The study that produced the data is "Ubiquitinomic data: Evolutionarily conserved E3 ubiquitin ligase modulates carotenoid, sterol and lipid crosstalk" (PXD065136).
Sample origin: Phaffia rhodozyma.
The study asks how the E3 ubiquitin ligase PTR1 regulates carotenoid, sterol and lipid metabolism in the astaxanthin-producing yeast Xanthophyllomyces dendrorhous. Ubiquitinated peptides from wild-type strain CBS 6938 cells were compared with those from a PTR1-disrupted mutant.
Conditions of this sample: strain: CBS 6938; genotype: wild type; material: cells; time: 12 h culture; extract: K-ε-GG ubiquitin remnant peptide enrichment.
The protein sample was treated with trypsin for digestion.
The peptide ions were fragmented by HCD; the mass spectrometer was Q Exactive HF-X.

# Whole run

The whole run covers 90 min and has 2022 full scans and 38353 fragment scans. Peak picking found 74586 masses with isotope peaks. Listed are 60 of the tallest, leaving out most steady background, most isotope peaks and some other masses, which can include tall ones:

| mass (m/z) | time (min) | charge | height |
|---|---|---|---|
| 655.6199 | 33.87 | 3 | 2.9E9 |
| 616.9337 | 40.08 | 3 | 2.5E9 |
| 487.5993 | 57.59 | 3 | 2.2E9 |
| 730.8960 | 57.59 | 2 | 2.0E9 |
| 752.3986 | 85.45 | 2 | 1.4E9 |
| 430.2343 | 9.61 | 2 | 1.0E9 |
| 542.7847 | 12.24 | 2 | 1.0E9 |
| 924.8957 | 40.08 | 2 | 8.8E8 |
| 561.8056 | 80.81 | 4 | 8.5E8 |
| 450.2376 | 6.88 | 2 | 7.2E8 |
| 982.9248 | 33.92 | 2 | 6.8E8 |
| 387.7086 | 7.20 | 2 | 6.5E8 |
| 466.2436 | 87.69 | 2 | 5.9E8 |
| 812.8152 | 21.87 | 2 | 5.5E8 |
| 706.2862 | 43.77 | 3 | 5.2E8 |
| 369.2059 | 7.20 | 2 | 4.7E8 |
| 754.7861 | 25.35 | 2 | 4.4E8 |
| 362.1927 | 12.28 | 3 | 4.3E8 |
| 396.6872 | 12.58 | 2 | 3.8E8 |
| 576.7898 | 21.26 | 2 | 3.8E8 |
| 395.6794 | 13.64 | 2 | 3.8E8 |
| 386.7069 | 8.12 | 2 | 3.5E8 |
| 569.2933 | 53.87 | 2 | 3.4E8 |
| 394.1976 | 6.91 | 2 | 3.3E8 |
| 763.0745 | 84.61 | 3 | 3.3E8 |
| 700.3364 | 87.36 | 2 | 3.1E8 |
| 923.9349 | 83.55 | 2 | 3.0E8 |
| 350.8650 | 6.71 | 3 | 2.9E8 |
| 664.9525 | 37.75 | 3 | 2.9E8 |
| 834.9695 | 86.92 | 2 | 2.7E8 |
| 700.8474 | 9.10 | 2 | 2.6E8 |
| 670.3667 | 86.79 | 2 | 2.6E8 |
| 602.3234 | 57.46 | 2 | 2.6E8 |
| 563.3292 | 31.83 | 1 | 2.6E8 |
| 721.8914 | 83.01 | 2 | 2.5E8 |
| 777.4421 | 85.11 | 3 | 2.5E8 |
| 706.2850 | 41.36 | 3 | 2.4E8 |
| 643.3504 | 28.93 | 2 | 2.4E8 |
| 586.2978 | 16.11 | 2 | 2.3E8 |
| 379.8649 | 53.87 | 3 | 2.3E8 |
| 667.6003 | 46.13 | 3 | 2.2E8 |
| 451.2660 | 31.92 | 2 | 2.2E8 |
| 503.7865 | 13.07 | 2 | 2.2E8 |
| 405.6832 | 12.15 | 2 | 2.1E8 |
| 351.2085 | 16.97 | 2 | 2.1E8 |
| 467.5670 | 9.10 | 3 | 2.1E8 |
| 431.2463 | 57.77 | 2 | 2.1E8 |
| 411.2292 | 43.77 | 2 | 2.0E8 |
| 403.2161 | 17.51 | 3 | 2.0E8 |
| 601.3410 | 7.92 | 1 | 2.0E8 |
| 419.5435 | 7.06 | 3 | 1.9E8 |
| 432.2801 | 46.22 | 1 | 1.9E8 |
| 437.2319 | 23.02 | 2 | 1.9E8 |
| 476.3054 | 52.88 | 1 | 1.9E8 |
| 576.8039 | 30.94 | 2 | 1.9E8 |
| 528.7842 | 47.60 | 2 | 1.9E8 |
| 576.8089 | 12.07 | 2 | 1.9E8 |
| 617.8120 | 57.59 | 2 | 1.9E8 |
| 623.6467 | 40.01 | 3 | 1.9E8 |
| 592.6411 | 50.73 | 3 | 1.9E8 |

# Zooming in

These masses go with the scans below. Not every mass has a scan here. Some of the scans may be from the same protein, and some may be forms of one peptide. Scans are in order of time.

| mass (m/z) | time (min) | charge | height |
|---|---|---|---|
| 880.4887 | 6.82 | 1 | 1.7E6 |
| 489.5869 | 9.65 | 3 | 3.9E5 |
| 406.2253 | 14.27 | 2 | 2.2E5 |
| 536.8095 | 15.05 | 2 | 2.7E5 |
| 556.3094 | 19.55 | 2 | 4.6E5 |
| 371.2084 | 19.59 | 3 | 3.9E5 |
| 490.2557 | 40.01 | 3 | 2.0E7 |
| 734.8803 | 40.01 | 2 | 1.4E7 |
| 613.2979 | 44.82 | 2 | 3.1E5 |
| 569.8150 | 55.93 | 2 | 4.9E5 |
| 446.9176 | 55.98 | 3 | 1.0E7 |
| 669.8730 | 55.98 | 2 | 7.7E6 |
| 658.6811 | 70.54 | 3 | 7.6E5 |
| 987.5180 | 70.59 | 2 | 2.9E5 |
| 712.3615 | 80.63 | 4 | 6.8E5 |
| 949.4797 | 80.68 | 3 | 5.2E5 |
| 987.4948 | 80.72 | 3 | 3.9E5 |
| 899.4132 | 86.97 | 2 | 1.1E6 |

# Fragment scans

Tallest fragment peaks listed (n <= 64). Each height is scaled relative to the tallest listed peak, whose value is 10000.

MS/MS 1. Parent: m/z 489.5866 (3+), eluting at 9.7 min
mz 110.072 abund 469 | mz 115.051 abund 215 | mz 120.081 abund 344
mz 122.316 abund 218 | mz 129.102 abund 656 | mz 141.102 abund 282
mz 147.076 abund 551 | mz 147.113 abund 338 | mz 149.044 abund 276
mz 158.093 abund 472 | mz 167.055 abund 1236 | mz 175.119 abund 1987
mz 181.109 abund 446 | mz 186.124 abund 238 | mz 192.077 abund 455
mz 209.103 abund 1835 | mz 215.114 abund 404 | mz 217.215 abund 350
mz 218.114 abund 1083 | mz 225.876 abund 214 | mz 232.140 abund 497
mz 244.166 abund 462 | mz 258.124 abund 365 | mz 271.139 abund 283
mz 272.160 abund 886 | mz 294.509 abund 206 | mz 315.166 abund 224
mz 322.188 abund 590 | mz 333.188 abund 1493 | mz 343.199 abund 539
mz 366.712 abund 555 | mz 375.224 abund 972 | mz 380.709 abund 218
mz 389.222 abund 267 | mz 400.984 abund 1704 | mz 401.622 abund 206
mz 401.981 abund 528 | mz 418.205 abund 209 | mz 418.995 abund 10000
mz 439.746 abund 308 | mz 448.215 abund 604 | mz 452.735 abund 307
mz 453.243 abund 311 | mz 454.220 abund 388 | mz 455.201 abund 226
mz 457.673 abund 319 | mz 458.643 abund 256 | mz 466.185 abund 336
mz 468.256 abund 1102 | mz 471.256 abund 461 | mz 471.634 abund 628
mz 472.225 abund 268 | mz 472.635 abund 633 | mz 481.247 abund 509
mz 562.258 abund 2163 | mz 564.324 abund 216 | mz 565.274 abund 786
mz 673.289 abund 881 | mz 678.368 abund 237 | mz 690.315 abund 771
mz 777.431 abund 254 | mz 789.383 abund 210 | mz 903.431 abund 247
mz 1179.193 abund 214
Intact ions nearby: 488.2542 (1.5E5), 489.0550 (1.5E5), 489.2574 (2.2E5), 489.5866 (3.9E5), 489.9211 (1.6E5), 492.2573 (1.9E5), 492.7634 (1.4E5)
Match: AHIK(gg)NVQNDTGR (0.99)
Protein: Cytoplasm protein (A0A0F7SJK3, Phaffia rhodozyma)
Peak annotations: 175.119 [y1]; 232.140 [y2]; 333.188 [y3]; 448.215 [y4]; 562.258 [y5]; 690.315 [y6]; 789.383 [y7]; 903.431 [y8]; 209.103 [b2]; 322.188 [b3]; 564.324 [b4]; 678.368 [b5]; 777.431 [b6]; 389.222 [b6++]; 158.093 [y1-NH3]; 215.114 [y2-NH3]; 673.289 [y6-NH3]; 380.709 [b6-NH3++]; 181.109 [a2]; 110.072 [imm H]

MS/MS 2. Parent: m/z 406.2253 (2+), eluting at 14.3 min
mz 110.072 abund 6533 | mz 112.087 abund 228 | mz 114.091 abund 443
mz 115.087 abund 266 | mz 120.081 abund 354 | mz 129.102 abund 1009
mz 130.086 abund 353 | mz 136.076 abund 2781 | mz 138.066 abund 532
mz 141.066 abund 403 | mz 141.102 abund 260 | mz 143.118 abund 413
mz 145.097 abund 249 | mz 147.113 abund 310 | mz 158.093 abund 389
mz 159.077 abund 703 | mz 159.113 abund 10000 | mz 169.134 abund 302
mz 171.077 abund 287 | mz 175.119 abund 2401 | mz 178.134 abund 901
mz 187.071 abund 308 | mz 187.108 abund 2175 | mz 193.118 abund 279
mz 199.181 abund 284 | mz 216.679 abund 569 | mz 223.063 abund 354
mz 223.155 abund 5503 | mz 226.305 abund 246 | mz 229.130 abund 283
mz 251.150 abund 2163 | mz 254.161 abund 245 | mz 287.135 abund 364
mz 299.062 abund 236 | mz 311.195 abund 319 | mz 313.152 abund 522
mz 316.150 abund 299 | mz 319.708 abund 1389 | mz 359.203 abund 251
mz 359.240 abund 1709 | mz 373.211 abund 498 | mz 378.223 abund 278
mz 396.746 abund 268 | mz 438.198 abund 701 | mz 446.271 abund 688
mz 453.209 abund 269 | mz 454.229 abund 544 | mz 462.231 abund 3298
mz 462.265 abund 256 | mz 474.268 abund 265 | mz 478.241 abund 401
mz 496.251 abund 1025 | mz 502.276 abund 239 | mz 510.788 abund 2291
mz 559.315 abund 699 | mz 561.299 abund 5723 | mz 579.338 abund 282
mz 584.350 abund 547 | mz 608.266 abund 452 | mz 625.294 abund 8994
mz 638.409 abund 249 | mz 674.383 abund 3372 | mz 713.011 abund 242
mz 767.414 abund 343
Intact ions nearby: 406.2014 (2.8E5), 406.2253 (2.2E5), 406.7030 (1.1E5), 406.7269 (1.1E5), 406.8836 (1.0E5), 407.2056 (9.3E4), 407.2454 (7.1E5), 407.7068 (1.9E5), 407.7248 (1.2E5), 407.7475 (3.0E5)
Match: HISDLAR (0.85) or something unlisted (0.15)
Protein: Cytoplasm protein (A0A0F7SJK3, Phaffia rhodozyma)
Peak annotations: 175.119 [y1]; 359.240 [y3]; 474.268 [y4]; 561.299 [y5]; 674.383 [y6]; 251.150 [b2]; 453.209 [b4]; 158.093 [y1-NH3]; 229.130 [y2-NH3]; 223.155 [a2]; 316.150 [internal ISD]; 110.072 [imm H]; 112.087 [imm R-NH3]

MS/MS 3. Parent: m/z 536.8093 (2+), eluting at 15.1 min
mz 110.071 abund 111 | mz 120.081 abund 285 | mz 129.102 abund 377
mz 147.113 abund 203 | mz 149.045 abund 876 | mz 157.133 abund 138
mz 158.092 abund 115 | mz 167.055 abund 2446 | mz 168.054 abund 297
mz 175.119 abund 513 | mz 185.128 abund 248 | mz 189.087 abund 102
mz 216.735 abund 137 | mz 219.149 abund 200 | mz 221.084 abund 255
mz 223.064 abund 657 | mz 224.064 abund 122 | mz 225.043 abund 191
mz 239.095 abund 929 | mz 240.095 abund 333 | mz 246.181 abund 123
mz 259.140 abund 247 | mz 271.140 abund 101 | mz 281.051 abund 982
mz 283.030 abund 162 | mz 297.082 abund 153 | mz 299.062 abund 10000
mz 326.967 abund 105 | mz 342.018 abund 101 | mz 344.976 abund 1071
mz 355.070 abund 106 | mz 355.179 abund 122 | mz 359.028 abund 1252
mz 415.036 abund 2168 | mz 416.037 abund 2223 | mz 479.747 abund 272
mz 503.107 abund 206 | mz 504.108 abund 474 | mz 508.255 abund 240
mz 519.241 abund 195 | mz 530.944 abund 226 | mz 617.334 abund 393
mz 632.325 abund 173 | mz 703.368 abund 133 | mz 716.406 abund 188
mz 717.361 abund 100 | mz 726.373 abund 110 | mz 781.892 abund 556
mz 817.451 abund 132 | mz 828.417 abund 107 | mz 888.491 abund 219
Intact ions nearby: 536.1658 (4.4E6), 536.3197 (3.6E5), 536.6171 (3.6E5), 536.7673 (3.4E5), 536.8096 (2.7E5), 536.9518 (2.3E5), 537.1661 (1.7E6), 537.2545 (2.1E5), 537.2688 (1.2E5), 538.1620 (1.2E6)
Match: LAATVAK(gg)ER (0.90)
Protein: Cytoplasm protein (A0A0F7SJK3, Phaffia rhodozyma)
Peak annotations: 175.119 [y1]; 617.334 [y4]; 716.406 [y5]; 817.451 [y6]; 888.491 [y7]; 185.128 [b2]; 158.092 [y1-NH3]; 157.133 [a2]

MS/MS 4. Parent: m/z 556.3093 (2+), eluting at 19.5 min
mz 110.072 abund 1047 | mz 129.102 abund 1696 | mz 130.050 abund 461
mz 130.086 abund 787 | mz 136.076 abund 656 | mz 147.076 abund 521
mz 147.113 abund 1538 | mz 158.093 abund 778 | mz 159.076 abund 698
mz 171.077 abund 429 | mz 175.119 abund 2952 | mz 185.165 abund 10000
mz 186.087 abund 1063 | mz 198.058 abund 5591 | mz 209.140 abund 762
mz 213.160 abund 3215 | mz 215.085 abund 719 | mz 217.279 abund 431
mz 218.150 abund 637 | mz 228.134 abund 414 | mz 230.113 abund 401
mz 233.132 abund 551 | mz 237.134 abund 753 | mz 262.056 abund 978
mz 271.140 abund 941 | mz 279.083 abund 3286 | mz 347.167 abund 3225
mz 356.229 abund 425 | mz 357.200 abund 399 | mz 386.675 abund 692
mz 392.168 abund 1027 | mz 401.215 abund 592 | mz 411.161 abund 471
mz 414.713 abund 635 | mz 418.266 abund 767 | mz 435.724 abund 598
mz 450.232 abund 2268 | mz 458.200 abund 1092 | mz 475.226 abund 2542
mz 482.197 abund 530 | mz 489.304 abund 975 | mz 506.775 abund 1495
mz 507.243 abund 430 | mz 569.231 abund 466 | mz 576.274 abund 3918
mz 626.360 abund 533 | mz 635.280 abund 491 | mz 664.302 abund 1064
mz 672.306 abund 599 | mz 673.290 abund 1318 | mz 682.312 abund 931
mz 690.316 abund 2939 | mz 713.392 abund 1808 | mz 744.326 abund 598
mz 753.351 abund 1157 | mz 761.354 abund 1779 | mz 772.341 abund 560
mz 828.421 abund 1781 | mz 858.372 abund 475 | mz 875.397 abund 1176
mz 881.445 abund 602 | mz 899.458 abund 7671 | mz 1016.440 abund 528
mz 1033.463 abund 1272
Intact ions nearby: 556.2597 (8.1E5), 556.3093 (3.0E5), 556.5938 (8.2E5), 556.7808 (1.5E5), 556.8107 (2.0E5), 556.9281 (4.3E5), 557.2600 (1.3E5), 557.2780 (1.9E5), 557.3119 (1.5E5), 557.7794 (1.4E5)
Match: VIADSHASLAK (0.99)
Protein: Cytoplasm protein (A0A0F7SJK3, Phaffia rhodozyma)
Peak annotations: 147.113 [y1]; 218.150 [y2]; 418.266 [y4]; 489.304 [y5]; 626.360 [y6]; 713.392 [y7]; 357.200 [y7++]; 828.421 [y8]; 414.713 [y8++]; 899.458 [y9]; 450.232 [y9++]; 506.775 [y10++]; 213.160 [b2]; 129.102 [y1-H2O]; 130.086 [y1-NH3]; 881.445 [y9-H2O]; 185.165 [a2]; 411.161 [internal ADSH]; 110.072 [imm H]

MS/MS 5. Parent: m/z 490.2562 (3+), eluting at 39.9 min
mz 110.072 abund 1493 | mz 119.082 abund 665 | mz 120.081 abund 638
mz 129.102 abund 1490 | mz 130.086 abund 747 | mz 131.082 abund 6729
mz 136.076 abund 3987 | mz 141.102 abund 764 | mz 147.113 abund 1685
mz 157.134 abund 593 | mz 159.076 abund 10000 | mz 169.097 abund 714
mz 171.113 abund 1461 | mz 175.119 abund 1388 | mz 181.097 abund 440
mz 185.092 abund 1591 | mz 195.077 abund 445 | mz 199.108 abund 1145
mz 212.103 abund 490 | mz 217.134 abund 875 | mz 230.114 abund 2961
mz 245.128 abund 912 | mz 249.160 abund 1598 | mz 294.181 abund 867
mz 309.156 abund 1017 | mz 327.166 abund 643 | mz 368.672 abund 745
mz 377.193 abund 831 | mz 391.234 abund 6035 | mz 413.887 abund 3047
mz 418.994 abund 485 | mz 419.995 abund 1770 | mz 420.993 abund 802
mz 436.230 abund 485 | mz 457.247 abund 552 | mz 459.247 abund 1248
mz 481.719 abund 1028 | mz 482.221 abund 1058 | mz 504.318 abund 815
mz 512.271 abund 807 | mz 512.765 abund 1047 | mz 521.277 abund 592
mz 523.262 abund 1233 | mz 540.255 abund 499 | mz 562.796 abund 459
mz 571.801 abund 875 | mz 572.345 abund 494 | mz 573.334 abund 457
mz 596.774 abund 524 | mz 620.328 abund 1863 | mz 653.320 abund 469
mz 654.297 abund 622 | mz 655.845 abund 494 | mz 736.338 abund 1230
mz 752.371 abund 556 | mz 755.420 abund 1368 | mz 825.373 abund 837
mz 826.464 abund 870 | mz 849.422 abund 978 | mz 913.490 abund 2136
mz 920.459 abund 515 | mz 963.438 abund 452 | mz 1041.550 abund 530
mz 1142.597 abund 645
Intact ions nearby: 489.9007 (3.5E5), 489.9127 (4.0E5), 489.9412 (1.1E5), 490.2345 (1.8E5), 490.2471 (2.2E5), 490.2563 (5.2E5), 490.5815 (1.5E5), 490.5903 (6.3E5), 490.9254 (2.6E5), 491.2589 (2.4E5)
Match: SAAPTQSAGGHIPFK (0.99)
Protein: Cytoplasm protein (A0A0F7SJK3, Phaffia rhodozyma)
Peak annotations: 147.113 [y1]; 294.181 [y2]; 391.234 [y3]; 504.318 [y4]; 755.420 [y7]; 826.464 [y8]; 913.490 [y9]; 457.247 [y9++]; 1041.550 [y10]; 521.277 [y10++]; 1142.597 [y11]; 571.801 [y11++]; 620.328 [y12++]; 413.887 [y12+++]; 655.845 [y13++]; 159.076 [b2]; 230.114 [b3]; 327.166 [b4]; 129.102 [y1-H2O]; 130.086 [y1-NH3]; 512.271 [y10-H2O++]; 512.765 [y10-NH3++]; 562.796 [y11-H2O++]; 212.103 [b3-H2O]; 309.156 [b4-H2O]; 653.320 [b14-NH3++]; 131.082 [a2]; 141.102 [internal AP-CO]; 169.097 [internal AP]; 171.113 [internal PT-CO]; 181.097 [internal PT-H2O]; 199.108 [internal PT]; 217.134 [internal PF-CO]; 245.128 [internal PF]; 110.072 [imm H]; 120.081 [imm F]

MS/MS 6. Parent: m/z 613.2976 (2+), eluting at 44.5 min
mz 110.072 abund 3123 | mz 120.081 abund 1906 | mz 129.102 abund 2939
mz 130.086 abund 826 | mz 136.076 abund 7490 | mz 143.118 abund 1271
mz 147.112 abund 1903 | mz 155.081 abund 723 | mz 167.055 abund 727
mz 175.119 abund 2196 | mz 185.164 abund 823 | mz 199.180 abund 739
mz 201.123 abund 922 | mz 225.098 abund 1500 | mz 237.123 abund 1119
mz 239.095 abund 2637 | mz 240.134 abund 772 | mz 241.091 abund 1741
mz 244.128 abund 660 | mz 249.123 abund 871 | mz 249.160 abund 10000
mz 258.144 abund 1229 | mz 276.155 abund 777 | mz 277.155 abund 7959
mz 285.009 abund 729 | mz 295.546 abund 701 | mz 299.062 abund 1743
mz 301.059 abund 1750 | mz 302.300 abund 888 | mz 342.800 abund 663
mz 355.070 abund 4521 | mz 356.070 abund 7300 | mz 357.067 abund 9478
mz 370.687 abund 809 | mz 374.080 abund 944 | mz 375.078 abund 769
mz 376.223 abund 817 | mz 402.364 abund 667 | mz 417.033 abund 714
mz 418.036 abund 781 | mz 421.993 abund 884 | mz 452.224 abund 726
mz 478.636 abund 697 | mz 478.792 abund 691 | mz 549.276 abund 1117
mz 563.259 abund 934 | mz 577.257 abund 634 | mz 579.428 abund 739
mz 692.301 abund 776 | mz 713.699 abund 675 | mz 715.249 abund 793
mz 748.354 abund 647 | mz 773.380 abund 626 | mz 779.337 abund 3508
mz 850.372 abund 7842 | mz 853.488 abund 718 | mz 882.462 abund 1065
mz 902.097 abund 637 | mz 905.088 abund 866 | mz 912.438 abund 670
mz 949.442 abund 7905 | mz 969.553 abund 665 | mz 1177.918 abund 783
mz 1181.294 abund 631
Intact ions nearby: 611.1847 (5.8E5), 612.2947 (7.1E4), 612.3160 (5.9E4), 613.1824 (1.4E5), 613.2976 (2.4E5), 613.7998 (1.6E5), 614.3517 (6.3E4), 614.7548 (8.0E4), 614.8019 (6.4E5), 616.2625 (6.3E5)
Match: YLVASEQMER (0.99)
Protein: Cytoplasm protein (A0A0F7SJK3, Phaffia rhodozyma)
Peak annotations: 175.119 [y1]; 563.259 [y4]; 692.301 [y5]; 779.337 [y6]; 850.372 [y7]; 949.442 [y8]; 277.155 [b2]; 376.223 [b3]; 773.380 [b7-H2O]; 249.160 [a2]; 240.134 [internal VAS-H2O]; 258.144 [internal VAS]; 136.076 [imm Y]

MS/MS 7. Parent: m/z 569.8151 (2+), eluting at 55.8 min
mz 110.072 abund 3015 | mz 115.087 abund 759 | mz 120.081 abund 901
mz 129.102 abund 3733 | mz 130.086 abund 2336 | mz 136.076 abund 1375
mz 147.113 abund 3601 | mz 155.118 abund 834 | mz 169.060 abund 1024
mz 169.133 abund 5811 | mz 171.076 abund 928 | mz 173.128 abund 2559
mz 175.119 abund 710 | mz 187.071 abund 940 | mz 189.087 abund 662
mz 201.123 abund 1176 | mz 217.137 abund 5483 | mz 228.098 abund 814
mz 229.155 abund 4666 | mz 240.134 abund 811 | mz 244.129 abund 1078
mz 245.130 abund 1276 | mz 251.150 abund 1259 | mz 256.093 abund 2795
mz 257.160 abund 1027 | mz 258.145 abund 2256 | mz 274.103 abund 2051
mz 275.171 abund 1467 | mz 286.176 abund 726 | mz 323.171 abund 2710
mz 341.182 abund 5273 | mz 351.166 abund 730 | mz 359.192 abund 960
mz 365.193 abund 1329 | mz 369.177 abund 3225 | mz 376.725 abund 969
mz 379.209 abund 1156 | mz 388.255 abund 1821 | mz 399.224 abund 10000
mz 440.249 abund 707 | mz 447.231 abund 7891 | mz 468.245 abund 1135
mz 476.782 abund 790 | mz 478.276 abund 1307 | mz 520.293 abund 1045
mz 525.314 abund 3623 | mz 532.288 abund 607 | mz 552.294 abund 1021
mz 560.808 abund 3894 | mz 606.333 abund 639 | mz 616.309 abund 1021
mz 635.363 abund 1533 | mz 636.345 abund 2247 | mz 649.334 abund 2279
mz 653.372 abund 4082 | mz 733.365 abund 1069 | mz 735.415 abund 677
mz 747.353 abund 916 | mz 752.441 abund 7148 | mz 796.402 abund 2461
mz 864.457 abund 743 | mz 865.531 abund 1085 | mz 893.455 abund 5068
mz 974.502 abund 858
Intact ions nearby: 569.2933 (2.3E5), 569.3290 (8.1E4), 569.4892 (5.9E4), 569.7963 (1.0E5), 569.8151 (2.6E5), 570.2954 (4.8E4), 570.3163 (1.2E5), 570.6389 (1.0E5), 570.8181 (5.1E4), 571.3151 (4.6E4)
Match: EGSIVQHLQK (0.99)
Protein: Cytoplasm protein (A0A0F7SJK3, Phaffia rhodozyma)
Peak annotations: 147.113 [y1]; 275.171 [y2]; 388.255 [y3]; 525.314 [y4]; 653.372 [y5]; 752.441 [y6]; 376.725 [y6++]; 865.531 [y7]; 476.782 [y8++]; 187.071 [b2]; 274.103 [b3]; 864.457 [b8]; 129.102 [y1-H2O]; 130.086 [y1-NH3]; 257.160 [y2-H2O]; 258.145 [y2-NH3]; 636.345 [y5-NH3]; 735.415 [y6-NH3]; 169.060 [b2-H2O]; 256.093 [b3-H2O]; 369.177 [b4-H2O]; 468.245 [b5-H2O]; 733.365 [b7-H2O]; 974.502 [b9-H2O]; 560.808 [precursor-H2O++]; 365.193 [internal VQH]; 379.209 [internal QHL]; 478.276 [internal IVQH]; 110.072 [imm H]

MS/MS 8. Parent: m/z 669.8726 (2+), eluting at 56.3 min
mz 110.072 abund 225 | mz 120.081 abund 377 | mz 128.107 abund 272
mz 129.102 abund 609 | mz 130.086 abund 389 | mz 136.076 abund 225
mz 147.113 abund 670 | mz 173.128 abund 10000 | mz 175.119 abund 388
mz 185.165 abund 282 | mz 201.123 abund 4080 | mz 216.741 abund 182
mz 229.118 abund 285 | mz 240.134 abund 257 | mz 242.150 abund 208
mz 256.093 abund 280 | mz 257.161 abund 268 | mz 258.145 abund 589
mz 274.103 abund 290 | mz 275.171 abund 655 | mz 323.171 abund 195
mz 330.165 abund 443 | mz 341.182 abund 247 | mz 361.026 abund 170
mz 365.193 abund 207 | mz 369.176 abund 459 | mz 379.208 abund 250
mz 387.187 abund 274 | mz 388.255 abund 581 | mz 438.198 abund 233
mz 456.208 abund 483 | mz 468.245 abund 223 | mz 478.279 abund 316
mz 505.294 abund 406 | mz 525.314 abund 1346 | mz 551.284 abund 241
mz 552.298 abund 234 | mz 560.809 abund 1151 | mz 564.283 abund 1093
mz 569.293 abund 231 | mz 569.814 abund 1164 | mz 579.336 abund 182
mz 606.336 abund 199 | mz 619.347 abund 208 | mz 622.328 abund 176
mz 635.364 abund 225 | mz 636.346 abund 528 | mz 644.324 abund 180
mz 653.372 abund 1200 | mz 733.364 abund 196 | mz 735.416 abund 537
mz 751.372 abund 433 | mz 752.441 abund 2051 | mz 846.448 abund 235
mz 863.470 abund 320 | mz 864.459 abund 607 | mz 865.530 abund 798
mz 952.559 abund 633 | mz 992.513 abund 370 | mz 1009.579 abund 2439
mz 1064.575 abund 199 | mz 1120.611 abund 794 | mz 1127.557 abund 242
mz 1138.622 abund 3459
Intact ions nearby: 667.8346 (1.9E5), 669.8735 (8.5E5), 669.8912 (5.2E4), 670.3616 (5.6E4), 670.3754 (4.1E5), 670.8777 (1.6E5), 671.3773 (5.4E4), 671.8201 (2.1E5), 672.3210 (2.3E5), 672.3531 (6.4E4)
Against scan 7, this peptide measures about 200.12 Da heavier. Shared peaks include scan 7's y1, y2, y3, y4, y5, y6 and y7. Shifted by that mass: that scan's b2 to 387.187 (b4 here), b8 to 1064.575 (b10 here).
Match: TVEGSIVQHLQK (0.99)
Protein: Cytoplasm protein (A0A0F7SJK3, Phaffia rhodozyma)
Peak annotations: 147.113 [y1]; 275.171 [y2]; 388.255 [y3]; 525.314 [y4]; 653.372 [y5]; 752.441 [y6]; 865.530 [y7]; 952.559 [y8]; 1009.579 [y9]; 505.294 [y9++]; 1138.622 [y10]; 569.814 [y10++]; 619.347 [y11++]; 201.123 [b2]; 330.165 [b3]; 387.187 [b4]; 1064.575 [b10]; 129.102 [y1-H2O]; 130.086 [y1-NH3]; 257.161 [y2-H2O]; 258.145 [y2-NH3]; 636.346 [y5-NH3]; 735.416 [y6-NH3]; 1120.611 [y10-H2O]; 560.809 [y10-H2O++]; 369.176 [b4-H2O]; 456.208 [b5-H2O]; 569.293 [b6-H2O]; 173.128 [a2]; 229.118 [internal VE]; 242.150 [internal LQ]; 256.093 [internal EGS-H2O]; 274.103 [internal EGS]; 365.193 [internal VQH]; 379.208 [internal QHL]; 478.279 [internal IVQH]; 110.072 [imm H]

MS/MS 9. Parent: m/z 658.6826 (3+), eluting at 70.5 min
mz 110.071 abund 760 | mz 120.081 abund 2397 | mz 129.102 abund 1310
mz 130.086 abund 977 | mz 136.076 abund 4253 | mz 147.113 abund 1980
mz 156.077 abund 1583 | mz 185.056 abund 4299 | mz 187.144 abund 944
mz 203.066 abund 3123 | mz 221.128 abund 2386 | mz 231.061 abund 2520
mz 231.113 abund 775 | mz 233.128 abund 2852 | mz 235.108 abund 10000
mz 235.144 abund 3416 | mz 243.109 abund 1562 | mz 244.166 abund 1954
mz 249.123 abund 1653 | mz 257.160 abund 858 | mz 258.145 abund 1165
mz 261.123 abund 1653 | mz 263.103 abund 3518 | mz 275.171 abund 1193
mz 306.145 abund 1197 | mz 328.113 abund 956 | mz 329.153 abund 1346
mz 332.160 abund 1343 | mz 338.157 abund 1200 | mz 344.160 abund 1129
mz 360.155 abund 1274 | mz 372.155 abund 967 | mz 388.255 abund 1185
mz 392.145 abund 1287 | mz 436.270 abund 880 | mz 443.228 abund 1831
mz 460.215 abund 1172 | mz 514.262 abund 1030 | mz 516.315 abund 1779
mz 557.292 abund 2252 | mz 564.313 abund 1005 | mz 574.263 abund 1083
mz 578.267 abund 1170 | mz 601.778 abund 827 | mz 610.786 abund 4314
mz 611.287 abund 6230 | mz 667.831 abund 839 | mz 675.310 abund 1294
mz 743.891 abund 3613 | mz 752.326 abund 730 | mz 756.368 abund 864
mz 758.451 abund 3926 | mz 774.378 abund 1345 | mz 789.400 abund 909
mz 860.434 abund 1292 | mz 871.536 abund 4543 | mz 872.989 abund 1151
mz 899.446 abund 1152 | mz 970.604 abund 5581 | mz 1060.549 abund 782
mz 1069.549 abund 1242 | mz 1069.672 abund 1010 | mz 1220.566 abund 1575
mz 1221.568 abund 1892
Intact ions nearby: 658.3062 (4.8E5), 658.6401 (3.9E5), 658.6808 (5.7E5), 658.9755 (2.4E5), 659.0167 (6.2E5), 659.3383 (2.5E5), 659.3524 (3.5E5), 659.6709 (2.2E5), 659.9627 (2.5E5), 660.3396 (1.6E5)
Match: DDPYAQNTVVLK(gg)QLQK (0.99)
Protein: Cytoplasm protein (A0A0F7SJK3, Phaffia rhodozyma)
Peak annotations: 147.113 [y1]; 275.171 [y2]; 388.255 [y3]; 516.315 [y4]; 758.451 [y5]; 871.536 [y6]; 436.270 [y6++]; 970.604 [y7]; 1069.672 [y8]; 231.061 [b2]; 328.113 [b3]; 129.102 [y1-H2O]; 130.086 [y1-NH3]; 257.160 [y2-H2O]; 258.145 [y2-NH3]; 203.066 [a2]; 332.160 [internal PYA]; 443.228 [internal QNTV]; 574.263 [internal PYAQN]; 675.310 [internal PYAQNT]; 136.076 [imm Y]

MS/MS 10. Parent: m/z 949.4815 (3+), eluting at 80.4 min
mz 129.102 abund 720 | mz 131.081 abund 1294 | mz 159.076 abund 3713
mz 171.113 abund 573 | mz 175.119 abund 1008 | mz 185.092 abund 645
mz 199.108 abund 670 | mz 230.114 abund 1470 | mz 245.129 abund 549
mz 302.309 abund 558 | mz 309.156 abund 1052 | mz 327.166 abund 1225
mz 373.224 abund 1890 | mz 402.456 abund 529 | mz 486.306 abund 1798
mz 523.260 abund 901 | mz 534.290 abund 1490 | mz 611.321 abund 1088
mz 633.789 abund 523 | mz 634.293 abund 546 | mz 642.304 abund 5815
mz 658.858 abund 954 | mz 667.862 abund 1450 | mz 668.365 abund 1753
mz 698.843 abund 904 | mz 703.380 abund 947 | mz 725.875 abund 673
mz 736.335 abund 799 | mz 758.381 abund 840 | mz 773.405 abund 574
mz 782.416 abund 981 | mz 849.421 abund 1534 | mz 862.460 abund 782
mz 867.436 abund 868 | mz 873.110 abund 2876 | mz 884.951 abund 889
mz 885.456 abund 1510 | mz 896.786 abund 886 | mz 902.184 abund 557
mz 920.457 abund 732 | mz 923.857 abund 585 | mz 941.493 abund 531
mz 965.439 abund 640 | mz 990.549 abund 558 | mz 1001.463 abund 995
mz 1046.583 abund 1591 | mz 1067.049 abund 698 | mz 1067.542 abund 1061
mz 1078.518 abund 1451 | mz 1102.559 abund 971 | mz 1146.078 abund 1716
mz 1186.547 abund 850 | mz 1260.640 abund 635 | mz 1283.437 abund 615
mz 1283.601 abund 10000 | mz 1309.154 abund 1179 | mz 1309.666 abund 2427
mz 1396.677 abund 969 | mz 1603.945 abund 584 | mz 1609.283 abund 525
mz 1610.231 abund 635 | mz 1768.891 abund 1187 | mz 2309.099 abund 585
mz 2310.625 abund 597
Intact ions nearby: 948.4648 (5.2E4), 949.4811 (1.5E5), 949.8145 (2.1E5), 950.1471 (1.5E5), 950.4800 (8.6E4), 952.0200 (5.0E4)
Compared with scan 5, this peptide measures about 1377.68 Da heavier. The peaks in common include that scan's b2, b3 and b4. Shifted by that mass, divided by the ion's charge: scan 5's y3 to 1768.891 (y15 here), y9++ to 1146.078 (y21++ here), y11++ to 1260.640 (y23++ here), y12++ to 1309.154 (y24++ here), y12+++ to 873.110 (y24+++ here).
Match: SAAPTQSAGGHIPFKIPGQNETAYTFR (0.99)
Protein: Cytoplasm protein (A0A0F7SJK3, Phaffia rhodozyma)
Peak annotations: 175.119 [y1]; 758.381 [y6]; 1001.463 [y8]; 1186.547 [y10]; 1283.601 [y11]; 642.304 [y11++]; 1396.677 [y12]; 698.843 [y12++]; 1768.891 [y15]; 884.951 [y15++]; 941.493 [y16++]; 1067.049 [y19++]; 1102.559 [y20++]; 1146.078 [y21++]; 1260.640 [y23++]; 1309.154 [y24++]; 873.110 [y24+++]; 896.786 [y25+++]; 159.076 [b2]; 230.114 [b3]; 327.166 [b4]; 965.439 [b11]; 1078.518 [b12]; 725.875 [b15++]; 782.416 [b16++]; 633.789 [y11-NH3++]; 309.156 [b4-H2O]; 773.405 [b16-H2O++]; 131.081 [a2]; 171.113 [internal PT-CO]; 199.108 [internal PT]; 245.129 [internal PF]; 373.224 [internal PFK]; 486.306 [internal IPFK]; 634.293 [y11-NH3++ 13C]; 885.456 [y15++ 13C]; 1067.542 [y19++ 13C]; 1309.666 [y24++ 13C]

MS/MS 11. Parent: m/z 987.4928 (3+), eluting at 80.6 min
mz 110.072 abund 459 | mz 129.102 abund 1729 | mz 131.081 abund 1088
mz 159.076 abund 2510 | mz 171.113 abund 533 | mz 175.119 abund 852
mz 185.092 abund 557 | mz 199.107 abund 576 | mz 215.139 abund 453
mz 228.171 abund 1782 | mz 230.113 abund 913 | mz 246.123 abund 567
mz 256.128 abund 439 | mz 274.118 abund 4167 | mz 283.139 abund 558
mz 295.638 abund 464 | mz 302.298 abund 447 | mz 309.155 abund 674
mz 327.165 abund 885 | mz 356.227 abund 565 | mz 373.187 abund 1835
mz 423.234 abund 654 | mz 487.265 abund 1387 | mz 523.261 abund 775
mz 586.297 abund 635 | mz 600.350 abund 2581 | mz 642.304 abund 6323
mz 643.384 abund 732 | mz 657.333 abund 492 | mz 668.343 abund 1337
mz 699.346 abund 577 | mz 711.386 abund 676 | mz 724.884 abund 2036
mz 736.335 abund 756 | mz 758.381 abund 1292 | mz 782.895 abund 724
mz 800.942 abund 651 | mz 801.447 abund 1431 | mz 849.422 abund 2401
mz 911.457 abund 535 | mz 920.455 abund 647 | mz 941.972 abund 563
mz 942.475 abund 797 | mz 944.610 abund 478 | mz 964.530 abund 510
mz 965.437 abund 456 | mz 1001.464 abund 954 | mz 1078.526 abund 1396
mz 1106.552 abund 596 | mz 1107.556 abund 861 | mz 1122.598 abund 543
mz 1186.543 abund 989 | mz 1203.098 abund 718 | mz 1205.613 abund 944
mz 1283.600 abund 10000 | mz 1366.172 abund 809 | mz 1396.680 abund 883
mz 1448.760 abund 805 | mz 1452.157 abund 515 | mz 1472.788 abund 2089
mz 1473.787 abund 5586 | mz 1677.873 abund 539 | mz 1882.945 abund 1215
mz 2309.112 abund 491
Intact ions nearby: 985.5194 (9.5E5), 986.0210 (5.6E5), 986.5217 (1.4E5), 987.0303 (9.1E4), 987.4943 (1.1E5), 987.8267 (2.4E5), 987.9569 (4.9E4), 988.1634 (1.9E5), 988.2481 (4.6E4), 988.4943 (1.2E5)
Relative to scan 10, the neutral mass is about 114.03 Da heavier. Recurring here: that scan's b12, y1, y6, y8, y10, y11, y11++ and y12. Shifted by that mass, divided by the ion's charge: that scan's b15++ to 782.895, y15 to 1882.945, y15++ to 941.972, y21++ to 1203.098, y24++ to 1366.172.
Match: SAAPTQSAGGHIPFK(gg)IPGQNETAYTFR (0.99)
Protein: Cytoplasm protein (A0A0F7SJK3, Phaffia rhodozyma)
Peak annotations: 175.119 [y1]; 423.234 [y3]; 586.297 [y4]; 657.333 [y5]; 758.381 [y6]; 1001.464 [y8]; 1186.543 [y10]; 1283.600 [y11]; 642.304 [y11++]; 1396.680 [y12]; 1882.945 [y15]; 941.972 [y15++]; 1203.098 [y21++]; 1366.172 [y24++]; 159.076 [b2]; 230.113 [b3]; 327.165 [b4]; 965.437 [b11]; 1078.526 [b12]; 782.895 [b15++]; 1677.873 [b16]; 309.155 [b4-H2O]; 131.081 [a2]; 171.113 [internal PT-CO]; 199.107 [internal PT]; 283.139 [internal PGQ]; 356.227 [internal K(gg)I]; 487.265 [internal PFK(gg)]; 600.350 [internal IPFK(gg)]; 110.072 [imm H]; 942.475 [y15++ 13C]

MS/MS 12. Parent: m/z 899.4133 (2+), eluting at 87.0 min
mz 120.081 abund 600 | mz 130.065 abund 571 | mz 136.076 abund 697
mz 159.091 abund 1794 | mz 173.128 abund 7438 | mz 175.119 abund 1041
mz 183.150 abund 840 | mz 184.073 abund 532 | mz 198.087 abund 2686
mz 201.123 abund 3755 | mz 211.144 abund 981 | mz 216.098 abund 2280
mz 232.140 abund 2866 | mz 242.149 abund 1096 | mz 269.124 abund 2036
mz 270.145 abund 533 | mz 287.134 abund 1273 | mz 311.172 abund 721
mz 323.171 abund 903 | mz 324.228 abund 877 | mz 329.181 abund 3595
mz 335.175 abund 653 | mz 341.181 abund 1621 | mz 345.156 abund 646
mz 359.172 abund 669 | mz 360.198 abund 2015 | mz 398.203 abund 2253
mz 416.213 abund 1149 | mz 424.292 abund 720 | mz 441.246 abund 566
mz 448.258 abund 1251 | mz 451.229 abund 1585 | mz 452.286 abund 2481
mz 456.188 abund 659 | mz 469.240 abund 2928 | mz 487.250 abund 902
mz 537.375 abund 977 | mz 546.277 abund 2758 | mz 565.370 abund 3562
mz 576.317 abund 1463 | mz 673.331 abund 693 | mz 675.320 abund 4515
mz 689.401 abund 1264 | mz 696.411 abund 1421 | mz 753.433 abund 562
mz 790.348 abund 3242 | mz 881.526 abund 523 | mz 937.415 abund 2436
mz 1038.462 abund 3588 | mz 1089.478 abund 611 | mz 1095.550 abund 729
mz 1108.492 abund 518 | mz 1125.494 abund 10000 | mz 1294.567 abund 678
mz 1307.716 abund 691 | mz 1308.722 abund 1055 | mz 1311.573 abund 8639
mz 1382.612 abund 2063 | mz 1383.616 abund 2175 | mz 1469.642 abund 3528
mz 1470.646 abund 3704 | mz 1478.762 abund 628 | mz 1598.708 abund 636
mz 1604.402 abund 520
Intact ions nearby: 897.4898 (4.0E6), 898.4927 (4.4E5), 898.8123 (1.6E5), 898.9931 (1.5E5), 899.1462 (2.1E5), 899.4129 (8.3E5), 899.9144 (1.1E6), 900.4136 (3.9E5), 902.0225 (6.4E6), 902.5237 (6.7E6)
Match: SIQSAWSTFDEWQGR (0.99)
Protein: Cytoplasm protein (A0A0F7SJK3, Phaffia rhodozyma)
Peak annotations: 175.119 [y1]; 232.140 [y2]; 360.198 [y3]; 546.277 [y4]; 675.320 [y5]; 790.348 [y6]; 937.415 [y7]; 1038.462 [y8]; 1125.494 [y9]; 1311.573 [y10]; 1382.612 [y11]; 1469.642 [y12]; 201.123 [b2]; 329.181 [b3]; 416.213 [b4]; 487.250 [b5]; 673.331 [b6]; 311.172 [b3-H2O]; 398.203 [b4-H2O]; 469.240 [b5-H2O]; 173.128 [a2]; 198.087 [internal QS-H2O]; 216.098 [internal QS]; 242.149 [internal IQ]; 269.124 [internal QSA-H2O]; 287.134 [internal QSA]; 345.156 [internal SAW]; 120.081 [imm F]; 159.091 [imm W]; 1383.616 [y11 13C]; 1470.646 [y12 13C]

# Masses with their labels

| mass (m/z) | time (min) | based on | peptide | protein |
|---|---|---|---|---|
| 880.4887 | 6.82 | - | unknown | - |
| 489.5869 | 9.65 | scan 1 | AHIK(gg)NVQNDTGR | Cytoplasm protein (A0A0F7SJK3) |
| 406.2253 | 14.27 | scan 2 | HISDLAR | Cytoplasm protein (A0A0F7SJK3) |
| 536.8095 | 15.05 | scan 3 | LAATVAK(gg)ER | Cytoplasm protein (A0A0F7SJK3) |
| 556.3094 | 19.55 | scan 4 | VIADSHASLAK | Cytoplasm protein (A0A0F7SJK3) |
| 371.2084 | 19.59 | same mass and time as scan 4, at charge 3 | VIADSHASLAK | Cytoplasm protein (A0A0F7SJK3) |
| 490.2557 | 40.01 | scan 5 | SAAPTQSAGGHIPFK | Cytoplasm protein (A0A0F7SJK3) |
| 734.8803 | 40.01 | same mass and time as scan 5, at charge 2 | SAAPTQSAGGHIPFK | Cytoplasm protein (A0A0F7SJK3) |
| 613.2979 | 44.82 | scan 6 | YLVASEQMER | Cytoplasm protein (A0A0F7SJK3) |
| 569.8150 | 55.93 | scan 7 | EGSIVQHLQK | Cytoplasm protein (A0A0F7SJK3) |
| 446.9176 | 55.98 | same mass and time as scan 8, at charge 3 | TVEGSIVQHLQK | Cytoplasm protein (A0A0F7SJK3) |
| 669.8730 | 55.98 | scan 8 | TVEGSIVQHLQK | Cytoplasm protein (A0A0F7SJK3) |
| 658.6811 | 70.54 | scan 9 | DDPYAQNTVVLK(gg)QLQK | Cytoplasm protein (A0A0F7SJK3) |
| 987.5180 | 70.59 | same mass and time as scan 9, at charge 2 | DDPYAQNTVVLK(gg)QLQK | Cytoplasm protein (A0A0F7SJK3) |
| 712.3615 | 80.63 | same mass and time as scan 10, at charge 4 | SAAPTQSAGGHIPFKIPGQNETAYTFR | Cytoplasm protein (A0A0F7SJK3) |
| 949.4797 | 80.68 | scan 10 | SAAPTQSAGGHIPFKIPGQNETAYTFR | Cytoplasm protein (A0A0F7SJK3) |
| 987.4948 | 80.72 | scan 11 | SAAPTQSAGGHIPFK(gg)IPGQNETAYTFR | Cytoplasm protein (A0A0F7SJK3) |
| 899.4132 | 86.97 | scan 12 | SIQSAWSTFDEWQGR | Cytoplasm protein (A0A0F7SJK3) |

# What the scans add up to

- Scans 1, 2, 3, 4, 5, 6, 7, 8, 9, 10, 11 and 12: 11 peptides of Cytoplasm protein (A0A0F7SJK3, Phaffia rhodozyma). These scans cover residues 104-126, 133-153, 159-165, 181-196, 210-224, 359-385 and 406-415 of its 594 residues.